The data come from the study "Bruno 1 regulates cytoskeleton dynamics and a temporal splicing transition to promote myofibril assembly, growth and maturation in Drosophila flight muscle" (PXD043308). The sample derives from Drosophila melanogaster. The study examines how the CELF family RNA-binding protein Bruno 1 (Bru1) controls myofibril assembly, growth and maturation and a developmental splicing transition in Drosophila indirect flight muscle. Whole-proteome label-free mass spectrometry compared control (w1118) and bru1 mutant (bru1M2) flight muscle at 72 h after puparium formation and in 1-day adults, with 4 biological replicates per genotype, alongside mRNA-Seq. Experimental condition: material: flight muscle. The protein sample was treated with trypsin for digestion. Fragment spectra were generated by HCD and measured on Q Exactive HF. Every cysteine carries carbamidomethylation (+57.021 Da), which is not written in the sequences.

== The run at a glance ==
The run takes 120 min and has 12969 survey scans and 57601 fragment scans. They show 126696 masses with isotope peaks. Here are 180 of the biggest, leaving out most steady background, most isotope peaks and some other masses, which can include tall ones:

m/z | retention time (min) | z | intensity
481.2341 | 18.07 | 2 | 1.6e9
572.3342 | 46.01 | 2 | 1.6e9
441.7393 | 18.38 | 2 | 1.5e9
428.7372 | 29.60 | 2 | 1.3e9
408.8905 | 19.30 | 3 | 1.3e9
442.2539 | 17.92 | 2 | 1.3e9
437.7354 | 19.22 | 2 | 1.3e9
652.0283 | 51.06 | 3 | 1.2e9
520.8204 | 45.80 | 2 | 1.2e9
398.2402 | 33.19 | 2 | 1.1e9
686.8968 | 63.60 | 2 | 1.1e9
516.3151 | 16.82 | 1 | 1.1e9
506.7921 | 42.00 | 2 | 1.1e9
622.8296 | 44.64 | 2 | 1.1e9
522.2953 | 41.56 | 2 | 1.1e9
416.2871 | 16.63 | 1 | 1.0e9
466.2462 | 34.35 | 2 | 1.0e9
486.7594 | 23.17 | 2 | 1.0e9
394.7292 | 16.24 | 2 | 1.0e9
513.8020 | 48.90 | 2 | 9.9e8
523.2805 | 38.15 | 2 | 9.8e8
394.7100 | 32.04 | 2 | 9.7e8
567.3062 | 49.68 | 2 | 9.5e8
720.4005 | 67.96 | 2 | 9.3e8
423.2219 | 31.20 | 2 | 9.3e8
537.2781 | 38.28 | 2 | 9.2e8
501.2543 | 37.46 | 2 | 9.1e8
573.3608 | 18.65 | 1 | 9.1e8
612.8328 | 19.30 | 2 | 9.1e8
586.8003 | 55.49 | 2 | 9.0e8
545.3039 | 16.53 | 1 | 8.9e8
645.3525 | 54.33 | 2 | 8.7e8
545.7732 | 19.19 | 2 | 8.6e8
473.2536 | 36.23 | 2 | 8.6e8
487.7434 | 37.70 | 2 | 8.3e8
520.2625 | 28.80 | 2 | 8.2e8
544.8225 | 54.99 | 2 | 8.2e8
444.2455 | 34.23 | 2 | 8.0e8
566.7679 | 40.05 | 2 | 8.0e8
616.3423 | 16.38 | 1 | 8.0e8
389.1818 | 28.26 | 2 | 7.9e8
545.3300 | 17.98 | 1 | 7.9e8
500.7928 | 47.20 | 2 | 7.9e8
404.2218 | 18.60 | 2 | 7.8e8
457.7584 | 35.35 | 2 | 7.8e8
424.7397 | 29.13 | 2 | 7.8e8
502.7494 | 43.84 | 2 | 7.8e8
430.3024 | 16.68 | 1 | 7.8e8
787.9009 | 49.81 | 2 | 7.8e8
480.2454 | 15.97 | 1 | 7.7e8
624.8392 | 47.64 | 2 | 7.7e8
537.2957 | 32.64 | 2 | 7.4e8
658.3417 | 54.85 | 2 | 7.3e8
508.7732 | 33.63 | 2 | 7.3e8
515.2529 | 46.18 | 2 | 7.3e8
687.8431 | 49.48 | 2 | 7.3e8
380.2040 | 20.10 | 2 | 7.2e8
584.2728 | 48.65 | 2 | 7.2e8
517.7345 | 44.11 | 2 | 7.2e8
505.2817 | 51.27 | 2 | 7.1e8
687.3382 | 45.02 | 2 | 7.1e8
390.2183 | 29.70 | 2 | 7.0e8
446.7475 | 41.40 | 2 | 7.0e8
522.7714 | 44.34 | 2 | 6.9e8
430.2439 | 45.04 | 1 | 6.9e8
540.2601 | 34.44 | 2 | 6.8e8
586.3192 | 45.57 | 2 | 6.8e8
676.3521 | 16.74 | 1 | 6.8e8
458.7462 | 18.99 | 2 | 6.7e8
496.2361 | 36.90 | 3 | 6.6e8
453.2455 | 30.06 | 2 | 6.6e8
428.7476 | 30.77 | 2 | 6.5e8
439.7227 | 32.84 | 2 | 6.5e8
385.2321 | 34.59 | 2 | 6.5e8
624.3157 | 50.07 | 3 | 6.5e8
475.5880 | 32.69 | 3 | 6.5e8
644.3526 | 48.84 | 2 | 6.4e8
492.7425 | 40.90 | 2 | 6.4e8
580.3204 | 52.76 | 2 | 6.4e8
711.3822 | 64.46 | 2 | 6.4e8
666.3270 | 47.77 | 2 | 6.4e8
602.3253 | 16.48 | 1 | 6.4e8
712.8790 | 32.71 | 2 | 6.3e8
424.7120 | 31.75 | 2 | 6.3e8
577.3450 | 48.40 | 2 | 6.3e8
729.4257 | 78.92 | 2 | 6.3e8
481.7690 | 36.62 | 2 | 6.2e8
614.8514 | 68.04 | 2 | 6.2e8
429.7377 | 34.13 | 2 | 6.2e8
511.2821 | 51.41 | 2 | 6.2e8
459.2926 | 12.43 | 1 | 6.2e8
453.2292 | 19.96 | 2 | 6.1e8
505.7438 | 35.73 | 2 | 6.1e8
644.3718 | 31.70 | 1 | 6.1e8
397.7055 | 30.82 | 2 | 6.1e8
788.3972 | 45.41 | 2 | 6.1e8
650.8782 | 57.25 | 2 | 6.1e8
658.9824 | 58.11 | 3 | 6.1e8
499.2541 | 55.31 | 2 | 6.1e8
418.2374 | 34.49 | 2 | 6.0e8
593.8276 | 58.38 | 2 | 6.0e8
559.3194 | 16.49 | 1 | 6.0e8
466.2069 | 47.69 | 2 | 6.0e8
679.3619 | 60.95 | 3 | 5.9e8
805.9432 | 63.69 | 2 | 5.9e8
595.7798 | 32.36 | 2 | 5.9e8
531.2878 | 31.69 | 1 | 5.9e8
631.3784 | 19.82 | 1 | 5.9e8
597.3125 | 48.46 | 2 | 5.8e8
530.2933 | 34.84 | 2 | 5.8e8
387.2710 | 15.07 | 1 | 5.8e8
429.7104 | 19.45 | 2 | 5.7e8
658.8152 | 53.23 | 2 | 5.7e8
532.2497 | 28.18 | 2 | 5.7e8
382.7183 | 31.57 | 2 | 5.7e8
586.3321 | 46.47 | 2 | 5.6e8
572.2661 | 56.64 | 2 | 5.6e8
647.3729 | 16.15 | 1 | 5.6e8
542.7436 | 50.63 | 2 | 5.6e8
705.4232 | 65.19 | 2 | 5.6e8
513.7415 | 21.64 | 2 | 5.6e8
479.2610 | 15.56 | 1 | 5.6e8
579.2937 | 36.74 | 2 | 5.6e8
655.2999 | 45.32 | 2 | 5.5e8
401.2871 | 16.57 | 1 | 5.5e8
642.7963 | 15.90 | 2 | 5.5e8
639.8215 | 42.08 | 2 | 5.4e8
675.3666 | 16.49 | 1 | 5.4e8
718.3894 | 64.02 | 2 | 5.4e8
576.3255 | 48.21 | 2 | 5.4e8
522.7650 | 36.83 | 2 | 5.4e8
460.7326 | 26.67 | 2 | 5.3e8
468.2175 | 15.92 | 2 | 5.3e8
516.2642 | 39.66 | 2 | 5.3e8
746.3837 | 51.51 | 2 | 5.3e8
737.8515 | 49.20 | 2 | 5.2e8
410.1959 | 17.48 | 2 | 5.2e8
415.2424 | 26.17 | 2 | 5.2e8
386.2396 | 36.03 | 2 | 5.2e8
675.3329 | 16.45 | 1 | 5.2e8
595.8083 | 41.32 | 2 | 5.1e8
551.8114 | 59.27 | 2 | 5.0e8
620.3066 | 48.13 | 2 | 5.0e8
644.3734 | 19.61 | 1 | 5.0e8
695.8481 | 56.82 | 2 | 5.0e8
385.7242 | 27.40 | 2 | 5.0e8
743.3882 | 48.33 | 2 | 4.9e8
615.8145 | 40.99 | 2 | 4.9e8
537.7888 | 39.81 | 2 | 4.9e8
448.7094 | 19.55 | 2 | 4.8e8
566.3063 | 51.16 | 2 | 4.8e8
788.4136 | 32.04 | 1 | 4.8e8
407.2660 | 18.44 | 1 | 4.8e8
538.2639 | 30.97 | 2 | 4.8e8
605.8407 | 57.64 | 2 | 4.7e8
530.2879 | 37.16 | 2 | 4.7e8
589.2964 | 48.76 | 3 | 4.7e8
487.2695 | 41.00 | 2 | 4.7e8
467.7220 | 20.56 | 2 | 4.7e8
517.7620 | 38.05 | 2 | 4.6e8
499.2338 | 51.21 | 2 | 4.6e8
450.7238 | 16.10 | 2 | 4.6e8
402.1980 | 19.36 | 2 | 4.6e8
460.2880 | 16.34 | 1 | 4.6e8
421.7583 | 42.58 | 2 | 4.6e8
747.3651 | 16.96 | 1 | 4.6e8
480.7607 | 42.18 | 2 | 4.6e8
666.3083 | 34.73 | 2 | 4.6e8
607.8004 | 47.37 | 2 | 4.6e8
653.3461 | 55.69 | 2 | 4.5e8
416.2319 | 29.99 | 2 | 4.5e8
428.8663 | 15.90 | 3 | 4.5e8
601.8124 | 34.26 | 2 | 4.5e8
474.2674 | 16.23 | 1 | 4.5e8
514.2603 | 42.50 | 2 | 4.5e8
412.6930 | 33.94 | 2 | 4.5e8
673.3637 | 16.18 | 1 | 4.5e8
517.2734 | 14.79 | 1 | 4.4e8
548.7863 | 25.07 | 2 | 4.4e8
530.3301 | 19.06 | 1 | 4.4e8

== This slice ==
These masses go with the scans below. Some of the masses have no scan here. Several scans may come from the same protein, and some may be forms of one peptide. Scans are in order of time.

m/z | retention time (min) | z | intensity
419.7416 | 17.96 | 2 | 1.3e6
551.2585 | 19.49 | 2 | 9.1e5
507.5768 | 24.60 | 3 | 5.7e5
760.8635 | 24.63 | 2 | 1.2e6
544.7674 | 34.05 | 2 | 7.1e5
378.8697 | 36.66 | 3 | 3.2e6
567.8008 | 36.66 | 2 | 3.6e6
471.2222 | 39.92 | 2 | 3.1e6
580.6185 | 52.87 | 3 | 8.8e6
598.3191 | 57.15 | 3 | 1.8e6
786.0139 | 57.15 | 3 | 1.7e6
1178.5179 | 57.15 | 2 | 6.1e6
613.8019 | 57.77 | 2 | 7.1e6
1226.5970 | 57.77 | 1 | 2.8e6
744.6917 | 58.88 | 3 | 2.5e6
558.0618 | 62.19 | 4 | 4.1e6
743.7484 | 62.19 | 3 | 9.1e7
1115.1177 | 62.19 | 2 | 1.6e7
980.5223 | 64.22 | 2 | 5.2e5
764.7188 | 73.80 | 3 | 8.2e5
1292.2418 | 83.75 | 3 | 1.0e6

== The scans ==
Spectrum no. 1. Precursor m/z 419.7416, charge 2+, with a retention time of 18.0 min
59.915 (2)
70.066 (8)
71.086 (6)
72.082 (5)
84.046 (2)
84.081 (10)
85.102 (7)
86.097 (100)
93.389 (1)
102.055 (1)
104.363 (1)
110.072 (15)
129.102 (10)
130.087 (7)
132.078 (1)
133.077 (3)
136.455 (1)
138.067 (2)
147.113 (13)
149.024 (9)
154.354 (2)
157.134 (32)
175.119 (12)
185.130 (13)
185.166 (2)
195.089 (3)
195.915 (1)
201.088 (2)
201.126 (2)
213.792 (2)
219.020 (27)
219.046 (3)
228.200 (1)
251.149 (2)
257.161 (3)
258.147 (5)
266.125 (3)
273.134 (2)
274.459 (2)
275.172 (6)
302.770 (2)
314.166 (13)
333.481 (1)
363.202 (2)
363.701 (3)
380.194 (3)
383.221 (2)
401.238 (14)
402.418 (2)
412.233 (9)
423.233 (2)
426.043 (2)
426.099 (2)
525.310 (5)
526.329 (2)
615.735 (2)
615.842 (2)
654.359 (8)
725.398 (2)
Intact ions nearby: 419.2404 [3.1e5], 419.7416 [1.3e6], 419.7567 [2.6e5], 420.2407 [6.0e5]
Assignment: LAELHQK
Confidence: 0.99
From: 5-aminolevulinate synthase (Alas, Q8T4G6)
Peak assignments: 147.11 = y1, 275.17 = y2, 412.23 = y3, 525.31 = y4, 654.36 = y5, 725.40 = y6, 363.20 = y6(2+), 185.13 = b2, 129.10 = y1-H2O, 130.09 = y1-NH3, 257.16 = y2-H2O, 258.15 = y2-NH3, 157.13 = a2, 201.09 = int. AE, 251.15 = int. LH, 266.13 = int. HQ, 380.19 = int. ELH, 84.05 = immonium E-H2O, 84.08 = immonium K-NH3, 86.10 = immonium L/I, 102.06 = immonium E, 110.07 = immonium H

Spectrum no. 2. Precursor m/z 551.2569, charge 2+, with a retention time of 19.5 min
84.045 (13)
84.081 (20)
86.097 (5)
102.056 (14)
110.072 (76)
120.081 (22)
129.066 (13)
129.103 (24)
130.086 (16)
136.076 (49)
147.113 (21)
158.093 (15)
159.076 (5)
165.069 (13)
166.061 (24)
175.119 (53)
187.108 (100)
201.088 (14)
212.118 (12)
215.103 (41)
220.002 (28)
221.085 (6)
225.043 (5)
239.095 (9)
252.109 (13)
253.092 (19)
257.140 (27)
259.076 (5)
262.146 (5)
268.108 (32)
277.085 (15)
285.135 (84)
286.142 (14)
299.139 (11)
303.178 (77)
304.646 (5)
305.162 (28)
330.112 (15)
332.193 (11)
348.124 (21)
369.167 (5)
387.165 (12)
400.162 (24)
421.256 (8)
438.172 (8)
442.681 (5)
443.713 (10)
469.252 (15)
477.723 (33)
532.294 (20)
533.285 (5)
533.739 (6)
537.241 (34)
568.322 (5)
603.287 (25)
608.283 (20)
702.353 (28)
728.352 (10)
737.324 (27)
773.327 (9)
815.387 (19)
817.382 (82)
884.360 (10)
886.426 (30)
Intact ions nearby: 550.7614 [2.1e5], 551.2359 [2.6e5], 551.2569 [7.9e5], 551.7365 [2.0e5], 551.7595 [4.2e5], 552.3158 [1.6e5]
Assignment: FHDVANDQR
Confidence: 0.99
From: IP21248p (CG34148-RA, B3DNH9)
Peak assignments: 175.12 = y1, 303.18 = y2, 603.29 = y5, 702.35 = y6, 817.38 = y7, 477.72 = y8(2+), 285.14 = b2, 400.16 = b3, 158.09 = y1-NH3, 257.14 = a2, 286.14 = int. DVA, 84.05 = immonium Q-NH3, 110.07 = immonium H, 120.08 = immonium F

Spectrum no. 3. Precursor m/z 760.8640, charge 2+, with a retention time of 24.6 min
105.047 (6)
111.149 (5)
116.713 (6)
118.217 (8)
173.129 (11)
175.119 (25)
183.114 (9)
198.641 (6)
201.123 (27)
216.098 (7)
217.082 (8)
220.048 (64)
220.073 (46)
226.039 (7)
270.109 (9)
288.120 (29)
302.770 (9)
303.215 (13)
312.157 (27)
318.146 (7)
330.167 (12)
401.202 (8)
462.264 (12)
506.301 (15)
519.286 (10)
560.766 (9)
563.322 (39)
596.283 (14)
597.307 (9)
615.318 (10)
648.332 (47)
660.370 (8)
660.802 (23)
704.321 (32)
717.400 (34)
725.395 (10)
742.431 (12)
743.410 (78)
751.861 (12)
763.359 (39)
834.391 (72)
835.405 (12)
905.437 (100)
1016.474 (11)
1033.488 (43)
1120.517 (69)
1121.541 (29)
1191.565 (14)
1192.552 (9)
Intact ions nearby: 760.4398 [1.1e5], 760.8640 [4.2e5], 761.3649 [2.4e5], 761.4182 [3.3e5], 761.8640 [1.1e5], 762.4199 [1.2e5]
Assignment: ISEAEQQSELMQK
Confidence: 0.95
From: Uncharacterized protein, isoform D (CG15655, Q9W2L7)
Peak assignments: 519.29 = y4, 648.33 = y5, 1120.52 = y9, 560.77 = y9(2+), 1191.57 = y10, 596.28 = y10(2+), 660.80 = y11(2+), 704.32 = y12(2+), 201.12 = b2, 330.17 = b3, 401.20 = b4, 183.11 = b2-H2O, 312.16 = b3-H2O, 173.13 = a2, 751.86 = precursor-H2O(2+), 270.11 = int. SEA-H2O, 288.12 = int. SEA

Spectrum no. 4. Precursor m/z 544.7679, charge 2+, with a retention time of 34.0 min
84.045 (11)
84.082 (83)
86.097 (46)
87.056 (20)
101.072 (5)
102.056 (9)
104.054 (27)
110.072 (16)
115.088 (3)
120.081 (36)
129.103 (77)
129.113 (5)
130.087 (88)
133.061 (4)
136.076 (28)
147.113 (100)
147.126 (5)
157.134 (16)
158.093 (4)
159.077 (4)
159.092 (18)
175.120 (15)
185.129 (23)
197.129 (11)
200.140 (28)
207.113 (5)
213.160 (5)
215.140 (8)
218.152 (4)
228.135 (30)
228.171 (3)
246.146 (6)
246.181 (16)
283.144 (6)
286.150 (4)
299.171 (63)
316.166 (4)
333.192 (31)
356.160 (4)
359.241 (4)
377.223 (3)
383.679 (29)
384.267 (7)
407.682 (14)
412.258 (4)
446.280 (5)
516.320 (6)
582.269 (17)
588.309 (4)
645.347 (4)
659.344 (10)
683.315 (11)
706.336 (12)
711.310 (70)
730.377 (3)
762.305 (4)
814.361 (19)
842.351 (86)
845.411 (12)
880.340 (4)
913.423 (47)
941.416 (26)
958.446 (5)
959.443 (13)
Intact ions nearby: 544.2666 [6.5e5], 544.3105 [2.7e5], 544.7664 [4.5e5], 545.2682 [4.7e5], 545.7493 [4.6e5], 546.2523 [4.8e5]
Assignment: unidentified

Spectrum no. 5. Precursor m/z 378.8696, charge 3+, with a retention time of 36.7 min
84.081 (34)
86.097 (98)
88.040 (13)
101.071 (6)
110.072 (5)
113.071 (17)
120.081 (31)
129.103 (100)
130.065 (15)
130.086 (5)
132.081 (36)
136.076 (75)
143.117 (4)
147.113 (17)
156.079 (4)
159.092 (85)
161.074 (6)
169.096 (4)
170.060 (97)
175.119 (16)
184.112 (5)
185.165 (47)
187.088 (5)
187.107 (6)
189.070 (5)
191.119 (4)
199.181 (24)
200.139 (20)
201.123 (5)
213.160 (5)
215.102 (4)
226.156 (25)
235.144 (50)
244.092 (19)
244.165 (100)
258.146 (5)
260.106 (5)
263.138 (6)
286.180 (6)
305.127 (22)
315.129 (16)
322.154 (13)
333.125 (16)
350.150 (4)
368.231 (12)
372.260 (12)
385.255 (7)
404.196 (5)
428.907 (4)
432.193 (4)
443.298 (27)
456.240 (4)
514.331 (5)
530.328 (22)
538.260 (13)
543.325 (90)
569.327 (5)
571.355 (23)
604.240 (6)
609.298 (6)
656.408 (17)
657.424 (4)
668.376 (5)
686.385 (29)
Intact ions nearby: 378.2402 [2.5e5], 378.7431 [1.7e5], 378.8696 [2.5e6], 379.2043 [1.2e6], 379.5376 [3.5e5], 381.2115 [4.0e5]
Assignment: WYVDGAAKPK
Confidence: 0.99
From: NADH dehydrogenase [ubiquinone] iron-sulfur protein 4, mitochondrial (ND-18, Q9VWI0)
Peak assignments: 147.11 = y1, 244.17 = y2, 372.26 = y3, 443.30 = y4, 514.33 = y5, 571.36 = y6, 286.18 = y6(2+), 686.39 = y7, 350.15 = b2, 129.10 = y1-H2O, 130.09 = y1-NH3, 226.16 = y2-H2O, 668.38 = y7-H2O, 322.15 = a2, 244.09 = int. DGA, 315.13 = int. DGAA, 368.23 = int. AAKP, 84.08 = immonium K-NH3, 88.04 = immonium D, 136.08 = immonium Y, 159.09 = immonium W

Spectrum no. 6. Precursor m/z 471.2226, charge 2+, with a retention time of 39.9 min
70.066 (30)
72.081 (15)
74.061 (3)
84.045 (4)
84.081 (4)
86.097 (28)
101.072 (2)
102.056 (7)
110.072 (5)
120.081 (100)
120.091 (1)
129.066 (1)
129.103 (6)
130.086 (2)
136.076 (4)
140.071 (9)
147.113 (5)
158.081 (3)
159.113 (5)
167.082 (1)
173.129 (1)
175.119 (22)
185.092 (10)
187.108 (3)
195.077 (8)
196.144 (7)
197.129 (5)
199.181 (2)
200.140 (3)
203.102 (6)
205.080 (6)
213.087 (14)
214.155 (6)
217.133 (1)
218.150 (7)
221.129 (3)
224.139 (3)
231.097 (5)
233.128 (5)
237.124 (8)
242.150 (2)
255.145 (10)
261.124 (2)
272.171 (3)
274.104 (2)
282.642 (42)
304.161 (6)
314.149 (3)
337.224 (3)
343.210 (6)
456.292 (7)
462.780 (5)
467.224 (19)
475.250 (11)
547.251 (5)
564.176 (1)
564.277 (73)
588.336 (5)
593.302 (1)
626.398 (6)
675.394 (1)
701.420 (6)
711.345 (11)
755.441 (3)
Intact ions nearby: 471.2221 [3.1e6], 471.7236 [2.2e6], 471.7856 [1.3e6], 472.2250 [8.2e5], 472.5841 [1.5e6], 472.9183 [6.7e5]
Assignment: ETFPYER
Confidence: 0.98
From: 5-aminolevulinate synthase (Alas, Q8T4G6)
Peak assignments: 175.12 = y1, 304.16 = y2, 467.22 = y3, 564.28 = y4, 282.64 = y4(2+), 711.35 = y5, 231.10 = b2, 547.25 = y4-NH3, 213.09 = b2-H2O, 102.06 = a1, 203.10 = a2, 233.13 = int. PY-CO, 261.12 = int. PY, 70.07 = immonium P, 74.06 = immonium T, 84.05 = immonium E-H2O, 120.08 = immonium F, 136.08 = immonium Y

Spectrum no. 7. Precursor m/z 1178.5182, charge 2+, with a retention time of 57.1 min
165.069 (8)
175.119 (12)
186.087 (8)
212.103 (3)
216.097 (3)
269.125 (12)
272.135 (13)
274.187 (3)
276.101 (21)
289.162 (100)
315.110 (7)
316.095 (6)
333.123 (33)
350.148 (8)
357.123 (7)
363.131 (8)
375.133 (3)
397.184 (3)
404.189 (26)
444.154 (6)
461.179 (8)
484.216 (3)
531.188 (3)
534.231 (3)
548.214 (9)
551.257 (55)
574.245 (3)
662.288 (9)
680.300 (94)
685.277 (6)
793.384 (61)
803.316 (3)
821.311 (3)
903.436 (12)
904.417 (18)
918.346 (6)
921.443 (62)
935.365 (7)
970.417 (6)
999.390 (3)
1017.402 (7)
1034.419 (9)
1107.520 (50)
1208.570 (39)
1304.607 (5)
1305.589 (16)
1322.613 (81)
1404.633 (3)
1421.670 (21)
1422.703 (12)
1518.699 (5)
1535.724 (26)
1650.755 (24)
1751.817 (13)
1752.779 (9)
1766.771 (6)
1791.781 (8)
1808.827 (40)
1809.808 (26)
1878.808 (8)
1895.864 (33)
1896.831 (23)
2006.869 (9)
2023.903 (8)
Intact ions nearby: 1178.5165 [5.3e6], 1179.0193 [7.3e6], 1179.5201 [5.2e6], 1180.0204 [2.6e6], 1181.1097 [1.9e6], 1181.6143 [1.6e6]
Assignment: NAM(+15.99)QSGTDNVNTWQIEFDNR
Confidence: 0.99
From: NADH dehydrogenase [ubiquinone] iron-sulfur protein 4, mitochondrial (ND-18, Q9VWI0)
Peak assignments: 175.12 = y1, 289.16 = y2, 404.19 = y3, 551.26 = y4, 680.30 = y5, 793.38 = y6, 921.44 = y7, 1107.52 = y8, 1208.57 = y9, 1322.61 = y10, 1421.67 = y11, 1535.72 = y12, 1650.76 = y13, 1808.83 = y15, 1895.86 = y16, 2023.90 = y17, 186.09 = b2, 333.12 = b3, 461.18 = b4, 548.21 = b5, 821.31 = b8, 1034.42 = b10, 272.14 = y2-NH3, 534.23 = y4-NH3, 662.29 = y5-H2O, 903.44 = y7-H2O, 904.42 = y7-NH3, 1304.61 = y10-H2O, 1305.59 = y10-NH3, 1518.70 = y12-NH3, 1791.78 = y15-NH3, 2006.87 = y17-NH3, 269.13 = b3-CH4SO, 315.11 = b3-H2O, 316.10 = b3-NH3, 397.18 = b4-CH4SO, 444.15 = b4-NH3, 484.22 = b5-CH4SO, 531.19 = b5-NH3, 970.42 = b10-CH4SO, 1017.40 = b10-NH3, 216.10 = int. QS, 276.10 = int. M(+15.99)Q, 363.13 = int. M(+15.99)QS

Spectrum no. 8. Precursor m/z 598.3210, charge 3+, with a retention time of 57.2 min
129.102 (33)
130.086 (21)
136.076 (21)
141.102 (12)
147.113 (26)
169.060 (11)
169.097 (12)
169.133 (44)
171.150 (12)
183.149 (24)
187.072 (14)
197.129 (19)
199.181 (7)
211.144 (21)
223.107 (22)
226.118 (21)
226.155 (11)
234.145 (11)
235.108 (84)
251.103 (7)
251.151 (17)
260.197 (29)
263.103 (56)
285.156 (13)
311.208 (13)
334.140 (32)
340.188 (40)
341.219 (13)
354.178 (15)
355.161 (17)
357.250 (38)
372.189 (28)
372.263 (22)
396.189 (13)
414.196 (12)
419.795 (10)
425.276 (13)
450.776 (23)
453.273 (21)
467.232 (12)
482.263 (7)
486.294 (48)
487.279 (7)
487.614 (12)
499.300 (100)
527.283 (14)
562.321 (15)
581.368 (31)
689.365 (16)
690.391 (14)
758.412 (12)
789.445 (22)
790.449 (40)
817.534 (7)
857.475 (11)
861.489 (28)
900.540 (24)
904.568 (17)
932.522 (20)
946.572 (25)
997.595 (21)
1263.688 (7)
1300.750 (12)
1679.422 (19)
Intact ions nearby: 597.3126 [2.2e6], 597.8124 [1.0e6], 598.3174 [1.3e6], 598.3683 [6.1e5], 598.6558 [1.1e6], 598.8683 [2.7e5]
Assignment: EGFPVEETPSHIIPIK
Confidence: 0.90
From: 5-aminolevulinate synthase (Alas, Q8T4G6)
Peak assignments: 147.11 = y1, 260.20 = y2, 357.25 = y3, 904.57 = y8, 1263.69 = y11, 487.28 = y13(3+), 187.07 = b2, 334.14 = b3, 129.10 = y1-H2O, 130.09 = y1-NH3, 169.06 = b2-H2O

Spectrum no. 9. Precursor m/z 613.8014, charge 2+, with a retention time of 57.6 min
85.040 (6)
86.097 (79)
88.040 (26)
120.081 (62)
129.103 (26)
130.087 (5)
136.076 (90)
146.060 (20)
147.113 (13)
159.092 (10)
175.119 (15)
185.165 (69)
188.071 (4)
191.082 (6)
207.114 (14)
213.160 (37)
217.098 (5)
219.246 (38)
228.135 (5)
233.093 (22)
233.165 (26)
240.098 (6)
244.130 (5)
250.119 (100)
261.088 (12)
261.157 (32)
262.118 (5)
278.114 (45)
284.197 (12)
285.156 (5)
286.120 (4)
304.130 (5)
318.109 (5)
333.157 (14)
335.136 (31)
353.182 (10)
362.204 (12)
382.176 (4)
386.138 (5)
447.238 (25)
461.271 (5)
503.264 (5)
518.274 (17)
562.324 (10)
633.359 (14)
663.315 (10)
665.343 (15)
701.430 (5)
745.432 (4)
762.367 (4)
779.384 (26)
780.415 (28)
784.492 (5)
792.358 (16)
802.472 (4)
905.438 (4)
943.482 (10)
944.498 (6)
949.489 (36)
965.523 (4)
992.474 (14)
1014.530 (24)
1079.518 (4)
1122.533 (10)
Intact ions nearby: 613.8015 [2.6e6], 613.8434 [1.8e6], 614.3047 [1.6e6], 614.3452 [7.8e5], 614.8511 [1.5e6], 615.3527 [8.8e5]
Assignment: NYGINFAWNK
Confidence: 0.99
From: NADH dehydrogenase [ubiquinone] iron-sulfur protein 4, mitochondrial (ND-18, Q9VWI0)
Peak assignments: 147.11 = y1, 261.16 = y2, 447.24 = y3, 518.27 = y4, 665.34 = y5, 779.38 = y6, 949.49 = y8, 278.11 = b2, 335.14 = b3, 129.10 = y1-H2O, 130.09 = y1-NH3, 244.13 = y2-NH3, 261.09 = b2-NH3, 318.11 = b3-NH3, 762.37 = b7-H2O, 250.12 = a2, 228.14 = int. IN, 262.12 = int. NF, 285.16 = int. GIN, 333.16 = int. NFA, 86.10 = immonium L/I, 120.08 = immonium F, 136.08 = immonium Y, 159.09 = immonium W
Probable second peptide in the scan: VIAYFATVGASK, charge 2, m/z 613.84; its peaks: 213.16 = b2, 284.20 = b3, 362.20 = y4, 461.27 = y5, 562.32 = y6, 633.36 = y7, 1014.53 = y10

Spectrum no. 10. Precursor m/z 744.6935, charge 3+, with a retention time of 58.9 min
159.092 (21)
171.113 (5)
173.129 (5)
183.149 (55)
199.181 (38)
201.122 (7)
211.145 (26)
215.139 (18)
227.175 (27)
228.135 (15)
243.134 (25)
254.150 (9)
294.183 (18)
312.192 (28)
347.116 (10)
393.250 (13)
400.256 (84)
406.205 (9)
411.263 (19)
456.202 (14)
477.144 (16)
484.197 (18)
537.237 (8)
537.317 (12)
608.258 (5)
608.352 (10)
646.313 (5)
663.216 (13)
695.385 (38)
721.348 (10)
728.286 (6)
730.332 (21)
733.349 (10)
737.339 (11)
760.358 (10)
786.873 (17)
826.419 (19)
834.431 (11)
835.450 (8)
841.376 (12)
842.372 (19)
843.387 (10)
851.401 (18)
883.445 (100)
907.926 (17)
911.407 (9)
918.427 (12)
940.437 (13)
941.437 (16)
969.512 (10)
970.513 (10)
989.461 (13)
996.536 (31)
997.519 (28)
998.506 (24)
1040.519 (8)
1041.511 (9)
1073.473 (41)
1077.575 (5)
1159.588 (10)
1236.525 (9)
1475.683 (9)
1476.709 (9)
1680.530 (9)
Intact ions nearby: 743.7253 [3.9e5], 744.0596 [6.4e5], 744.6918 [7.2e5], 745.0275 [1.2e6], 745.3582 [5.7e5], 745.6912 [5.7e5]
Assignment: PITVWCSNDYLGMSAHPGVK
Confidence: 0.99
From: 5-aminolevulinate synthase (Alas, Q8T4G6)
Peak assignments: 400.26 = y4, 537.32 = y5, 608.35 = y6, 695.39 = y7, 826.42 = y8, 883.45 = y9, 996.54 = y10, 1159.59 = y11, 1475.68 = y14, 911.41 = y16(2+), 211.15 = b2, 312.19 = b3, 411.26 = b4, 1073.47 = b9, 294.18 = b3-H2O, 393.25 = b4-H2O, 940.44 = b8-H2O, 183.15 = a2, 171.11 = int. LG, 173.13 = int. TV-CO, 201.12 = int. TV, 215.14 = int. IT, 254.15 = int. PGV, 347.12 = int. WC, 477.14 = int. CSND, 159.09 = immonium W

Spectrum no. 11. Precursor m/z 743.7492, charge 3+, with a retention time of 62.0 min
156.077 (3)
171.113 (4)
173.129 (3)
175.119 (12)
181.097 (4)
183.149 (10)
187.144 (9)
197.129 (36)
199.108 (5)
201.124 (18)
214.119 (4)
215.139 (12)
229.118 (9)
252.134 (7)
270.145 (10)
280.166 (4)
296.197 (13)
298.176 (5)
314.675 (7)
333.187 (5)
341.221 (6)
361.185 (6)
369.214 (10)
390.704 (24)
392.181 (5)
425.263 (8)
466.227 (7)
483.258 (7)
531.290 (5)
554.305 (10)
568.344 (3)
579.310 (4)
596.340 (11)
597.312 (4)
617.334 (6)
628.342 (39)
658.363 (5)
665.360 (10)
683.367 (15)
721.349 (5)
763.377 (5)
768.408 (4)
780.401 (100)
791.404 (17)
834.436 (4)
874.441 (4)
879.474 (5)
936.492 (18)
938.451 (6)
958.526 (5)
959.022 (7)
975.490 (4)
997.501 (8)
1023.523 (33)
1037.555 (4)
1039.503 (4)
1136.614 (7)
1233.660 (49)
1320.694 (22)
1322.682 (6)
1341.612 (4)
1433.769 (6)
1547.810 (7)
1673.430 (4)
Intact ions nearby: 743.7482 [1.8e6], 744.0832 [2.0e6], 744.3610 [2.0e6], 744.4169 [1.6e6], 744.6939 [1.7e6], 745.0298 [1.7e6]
Assignment: ITVPTAVNLSPISGVPEEHIR
Confidence: 0.99
From: NADH dehydrogenase [ubiquinone] iron-sulfur protein 4, mitochondrial (ND-18, Q9VWI0)
Peak assignments: 175.12 = y1, 425.26 = y3, 554.31 = y4, 780.40 = y6, 390.70 = y6(2+), 879.47 = y7, 936.49 = y8, 1023.52 = y9, 1136.61 = y10, 1233.66 = y11, 617.33 = y11(2+), 1320.69 = y12, 1433.77 = y13, 1547.81 = y14, 958.53 = y18(2+), 215.14 = b2, 763.38 = y6-NH3, 197.13 = b2-H2O, 296.20 = b3-H2O, 187.14 = a2, 171.11 = int. AV, 173.13 = int. TV-CO, 181.10 = int. PT-H2O, 199.11 = int. PT, 201.12 = int. TV, 214.12 = int. VN, 252.13 = int. PTA-H2O, 270.15 = int. PTA, 280.17 = int. TVP-H2O, 298.18 = int. TVP, 369.21 = int. VPTA, 483.26 = int. PTAVN, 596.34 = int. PTAVNL, 959.02 = y18(2+) isotope

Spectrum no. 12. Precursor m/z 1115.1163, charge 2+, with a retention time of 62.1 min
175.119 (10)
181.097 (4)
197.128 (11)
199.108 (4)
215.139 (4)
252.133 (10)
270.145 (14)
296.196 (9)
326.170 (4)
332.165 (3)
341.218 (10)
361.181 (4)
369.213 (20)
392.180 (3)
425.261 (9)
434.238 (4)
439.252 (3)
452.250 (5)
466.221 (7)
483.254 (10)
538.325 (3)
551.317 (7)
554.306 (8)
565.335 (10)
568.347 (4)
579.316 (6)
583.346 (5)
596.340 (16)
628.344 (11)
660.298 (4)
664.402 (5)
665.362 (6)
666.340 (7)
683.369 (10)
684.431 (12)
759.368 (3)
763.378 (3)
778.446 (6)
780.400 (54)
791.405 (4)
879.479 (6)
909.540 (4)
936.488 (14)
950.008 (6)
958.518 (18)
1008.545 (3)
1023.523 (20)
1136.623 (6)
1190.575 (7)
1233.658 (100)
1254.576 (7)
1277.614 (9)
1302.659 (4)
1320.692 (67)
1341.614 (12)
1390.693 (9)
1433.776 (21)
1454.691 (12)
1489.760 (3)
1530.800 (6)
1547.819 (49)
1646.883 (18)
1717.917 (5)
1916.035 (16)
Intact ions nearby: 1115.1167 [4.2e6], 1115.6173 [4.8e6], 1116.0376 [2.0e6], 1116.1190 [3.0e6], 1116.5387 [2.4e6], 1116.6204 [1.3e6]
The same neutral mass as scan 11, in a different charge state and at about the same time. Shared peaks include that scan's y6, y8, y9, y11, y12, y13, y14 and y18(2+).
Assignment: ITVPTAVNLSPISGVPEEHIR
Confidence: 0.99
From: NADH dehydrogenase [ubiquinone] iron-sulfur protein 4, mitochondrial (ND-18, Q9VWI0)
Peak assignments: 175.12 = y1, 425.26 = y3, 554.31 = y4, 780.40 = y6, 936.49 = y8, 1023.52 = y9, 1233.66 = y11, 1320.69 = y12, 1433.78 = y13, 1547.82 = y14, 1646.88 = y15, 1717.92 = y16, 1916.04 = y18, 958.52 = y18(2+), 215.14 = b2, 583.35 = b6, 909.54 = b9, 763.38 = y6-NH3, 1530.80 = y14-NH3, 950.01 = y18-NH3(2+), 197.13 = b2-H2O, 296.20 = b3-H2O, 565.34 = b6-H2O, 664.40 = b7-H2O, 778.45 = b8-H2O, 181.10 = int. PT-H2O, 199.11 = int. PT, 252.13 = int. PTA-H2O, 270.15 = int. PTA, 326.17 = int. VPE, 369.21 = int. VPTA, 483.25 = int. PTAVN, 551.32 = int. PISGVP, 596.34 = int. PTAVNL

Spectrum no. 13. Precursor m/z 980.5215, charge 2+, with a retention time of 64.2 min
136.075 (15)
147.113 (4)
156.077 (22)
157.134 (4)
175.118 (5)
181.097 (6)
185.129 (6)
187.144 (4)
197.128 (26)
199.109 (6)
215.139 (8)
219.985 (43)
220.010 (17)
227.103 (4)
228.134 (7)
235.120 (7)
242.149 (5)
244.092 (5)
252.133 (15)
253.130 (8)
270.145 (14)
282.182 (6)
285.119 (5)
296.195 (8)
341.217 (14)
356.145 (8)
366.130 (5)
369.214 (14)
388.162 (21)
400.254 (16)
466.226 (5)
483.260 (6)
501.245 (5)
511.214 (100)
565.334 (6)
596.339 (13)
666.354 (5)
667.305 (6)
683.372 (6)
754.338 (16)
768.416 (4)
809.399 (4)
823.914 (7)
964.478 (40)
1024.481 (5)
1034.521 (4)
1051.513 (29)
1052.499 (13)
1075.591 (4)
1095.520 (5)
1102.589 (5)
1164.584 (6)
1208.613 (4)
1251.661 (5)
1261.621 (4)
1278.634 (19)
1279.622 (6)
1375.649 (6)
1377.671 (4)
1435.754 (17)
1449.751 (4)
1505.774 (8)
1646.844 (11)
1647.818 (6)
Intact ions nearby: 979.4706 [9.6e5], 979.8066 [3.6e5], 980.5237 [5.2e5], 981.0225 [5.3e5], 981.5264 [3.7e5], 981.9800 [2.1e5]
Compared with scan 12, the neutral mass is about 269.19 Da lighter. Shared peaks include that scan's b2. Moved by the same mass: scan 12's y3 to 156.08 (y1 here), y4 to 285.12 (y2 here), y6 to 511.21 (y4 here), y8 to 667.31 (y6 here), y9 to 754.34 (y7 here).
Assignment: ITVPTAVNLSPISGVPEEH
Confidence: 0.99
From: NADH dehydrogenase [ubiquinone] iron-sulfur protein 4, mitochondrial (ND-18, Q9VWI0)
Peak assignments: 156.08 = y1, 285.12 = y2, 511.21 = y4, 667.31 = y6, 754.34 = y7, 964.48 = y9, 1051.51 = y10, 1164.58 = y11, 1278.63 = y12, 1646.84 = y16, 823.91 = y16(2+), 215.14 = b2, 1261.62 = y12-NH3, 197.13 = b2-H2O, 296.20 = b3-H2O, 565.33 = b6-H2O, 187.14 = a2, 181.10 = int. PT-H2O, 199.11 = int. PT, 227.10 = int. PE, 228.13 = int. NL, 252.13 = int. PTA-H2O, 270.15 = int. PTA, 356.15 = int. PEE, 369.21 = int. VPTA, 483.26 = int. PTAVN, 596.34 = int. PTAVNL

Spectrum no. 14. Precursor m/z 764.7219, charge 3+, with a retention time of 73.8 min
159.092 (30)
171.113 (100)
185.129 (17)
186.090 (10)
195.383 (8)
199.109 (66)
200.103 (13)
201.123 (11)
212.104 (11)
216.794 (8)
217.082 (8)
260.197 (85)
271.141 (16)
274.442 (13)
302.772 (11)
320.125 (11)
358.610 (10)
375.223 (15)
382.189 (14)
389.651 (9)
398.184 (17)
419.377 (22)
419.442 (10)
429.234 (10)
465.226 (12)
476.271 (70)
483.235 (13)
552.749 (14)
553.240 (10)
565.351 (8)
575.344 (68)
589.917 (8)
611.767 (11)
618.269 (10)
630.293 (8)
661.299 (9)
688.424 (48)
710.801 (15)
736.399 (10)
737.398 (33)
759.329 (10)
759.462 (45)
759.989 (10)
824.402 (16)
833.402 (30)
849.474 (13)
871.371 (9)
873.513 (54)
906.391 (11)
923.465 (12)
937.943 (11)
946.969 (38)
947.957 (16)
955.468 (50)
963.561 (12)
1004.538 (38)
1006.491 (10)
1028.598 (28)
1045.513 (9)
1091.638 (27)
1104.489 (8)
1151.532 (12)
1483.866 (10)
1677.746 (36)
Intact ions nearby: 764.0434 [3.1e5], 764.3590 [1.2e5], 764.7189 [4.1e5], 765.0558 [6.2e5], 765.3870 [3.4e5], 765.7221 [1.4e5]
Assignment: LAPTPFHTFEM(+15.99)MNALVTDLK
Confidence: 0.98
From: 5-aminolevulinate synthase (Alas, Q8T4G6)
Peak assignments: 260.20 = y2, 375.22 = y3, 476.27 = y4, 575.34 = y5, 688.42 = y6, 759.46 = y7, 873.51 = y8, 1004.54 = y9, 833.40 = y14(2+), 955.47 = y16(2+), 185.13 = b2, 824.40 = y14-H2O(2+), 923.47 = y16-CH4SO(2+), 1045.51 = y18-H2O(2+), 382.19 = int. PFH, 429.23 = int. LVTD, 483.24 = int. TPFH

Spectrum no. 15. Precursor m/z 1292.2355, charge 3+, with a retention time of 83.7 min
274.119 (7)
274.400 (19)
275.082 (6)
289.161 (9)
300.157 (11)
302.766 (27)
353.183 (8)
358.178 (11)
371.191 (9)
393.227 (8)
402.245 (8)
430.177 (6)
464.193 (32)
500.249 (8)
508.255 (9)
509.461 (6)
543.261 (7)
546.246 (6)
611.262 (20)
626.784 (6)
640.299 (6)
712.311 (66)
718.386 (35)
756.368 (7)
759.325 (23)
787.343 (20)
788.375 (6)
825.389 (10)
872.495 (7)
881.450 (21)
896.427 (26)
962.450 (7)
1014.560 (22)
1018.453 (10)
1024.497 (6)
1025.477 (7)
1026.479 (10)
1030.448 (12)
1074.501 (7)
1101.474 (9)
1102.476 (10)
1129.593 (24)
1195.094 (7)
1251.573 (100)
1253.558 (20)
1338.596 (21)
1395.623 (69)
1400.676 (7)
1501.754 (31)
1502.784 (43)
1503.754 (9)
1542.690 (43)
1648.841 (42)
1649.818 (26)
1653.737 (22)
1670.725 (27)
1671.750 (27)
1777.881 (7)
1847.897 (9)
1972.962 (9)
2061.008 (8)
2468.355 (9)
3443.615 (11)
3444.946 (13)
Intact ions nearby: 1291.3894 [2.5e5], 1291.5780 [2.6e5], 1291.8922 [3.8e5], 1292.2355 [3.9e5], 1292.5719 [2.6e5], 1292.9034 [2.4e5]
Assignment: WENPLM(+15.99)GWASSGDPLSN(+0.98)MNVQFGSPEEAITFCER selected as M+1
Confidence: 0.60
Other possibilities: WENPLM(+15.99)GWASSGDPLSNMN(+0.98)VQFGSPEEAITFCER selected as M+1 0.25
From: NADH dehydrogenase [ubiquinone] iron-sulfur protein 4, mitochondrial (ND-18, Q9VWI0)
Peak assignments (best match): 464.19 = y3, 611.26 = y4, 712.31 = y5, 825.39 = y6, 896.43 = y7, 1025.48 = y8, 1251.57 = y10, 1338.60 = y11, 1395.62 = y12, 1542.69 = y13, 1670.73 = y14, 430.18 = b3, 640.30 = b5, 787.34 = b6, 1030.45 = b8, 1101.47 = b9, 1653.74 = y14-NH3, 358.18 = int. PLM(+15.99), 1026.48 = y8 isotope, 1102.48 = b9 isotope

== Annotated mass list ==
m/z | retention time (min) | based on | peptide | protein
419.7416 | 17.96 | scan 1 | LAELHQK | Alas
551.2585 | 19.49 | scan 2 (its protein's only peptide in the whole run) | FHDVANDQR | IP21248p (B3DNH9) (rests on one peptide)
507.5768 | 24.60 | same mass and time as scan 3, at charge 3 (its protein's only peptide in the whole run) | ISEAEQQSELMQK | Uncharacterized protein, isoform D (Q9W2L7) (rests on one peptide)
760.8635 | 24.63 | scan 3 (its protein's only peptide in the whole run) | ISEAEQQSELMQK | Uncharacterized protein, isoform D (Q9W2L7) (rests on one peptide)
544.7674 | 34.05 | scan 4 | unassigned | -
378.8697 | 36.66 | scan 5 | WYVDGAAKPK | ND-18
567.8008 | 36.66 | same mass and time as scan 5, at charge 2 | WYVDGAAKPK | ND-18
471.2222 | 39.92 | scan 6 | ETFPYER | Alas
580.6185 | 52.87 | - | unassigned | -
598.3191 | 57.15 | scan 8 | EGFPVEETPSHIIPIK | Alas
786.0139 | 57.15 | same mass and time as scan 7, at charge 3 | NAM(+15.99)QSGTDNVNTWQIEFDNR | ND-18
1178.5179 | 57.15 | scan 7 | NAM(+15.99)QSGTDNVNTWQIEFDNR | ND-18
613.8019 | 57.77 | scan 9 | NYGINFAWNK | ND-18
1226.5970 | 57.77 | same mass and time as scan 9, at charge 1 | NYGINFAWNK | ND-18
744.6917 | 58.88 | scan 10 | PITVWCSNDYLGMSAHPGVK | Alas
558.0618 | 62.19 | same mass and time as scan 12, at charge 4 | ITVPTAVNLSPISGVPEEHIR | ND-18
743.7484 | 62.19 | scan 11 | ITVPTAVNLSPISGVPEEHIR | ND-18
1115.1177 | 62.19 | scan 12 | ITVPTAVNLSPISGVPEEHIR | ND-18
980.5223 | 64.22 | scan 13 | ITVPTAVNLSPISGVPEEH | ND-18
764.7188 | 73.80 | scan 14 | LAPTPFHTFEM(+15.99)MNALVTDLK | Alas
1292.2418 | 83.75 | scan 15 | WENPLM(+15.99)GWASSGDPLSN(+0.98)MNVQFGSPEEAITFCER selected as M+1 (uncertain) | ND-18

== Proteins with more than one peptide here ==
- Scans 1, 6, 8, 10 and 14: 5 peptides of 5-aminolevulinate synthase (Alas, Q8T4G6). These scans cover residues 91-97, 140-159, 193-199, 414-429 and 468-487 of its 539 residues.
- Scans 5, 7, 9, 11, 12, 13 and 15: 6 peptides of NADH dehydrogenase [ubiquinone] iron-sulfur protein 4, mitochondrial (ND-18, Q9VWI0). These scans cover residues 60-80, 92-111, 114-147, 152-161 and 167-176 of its 183 residues.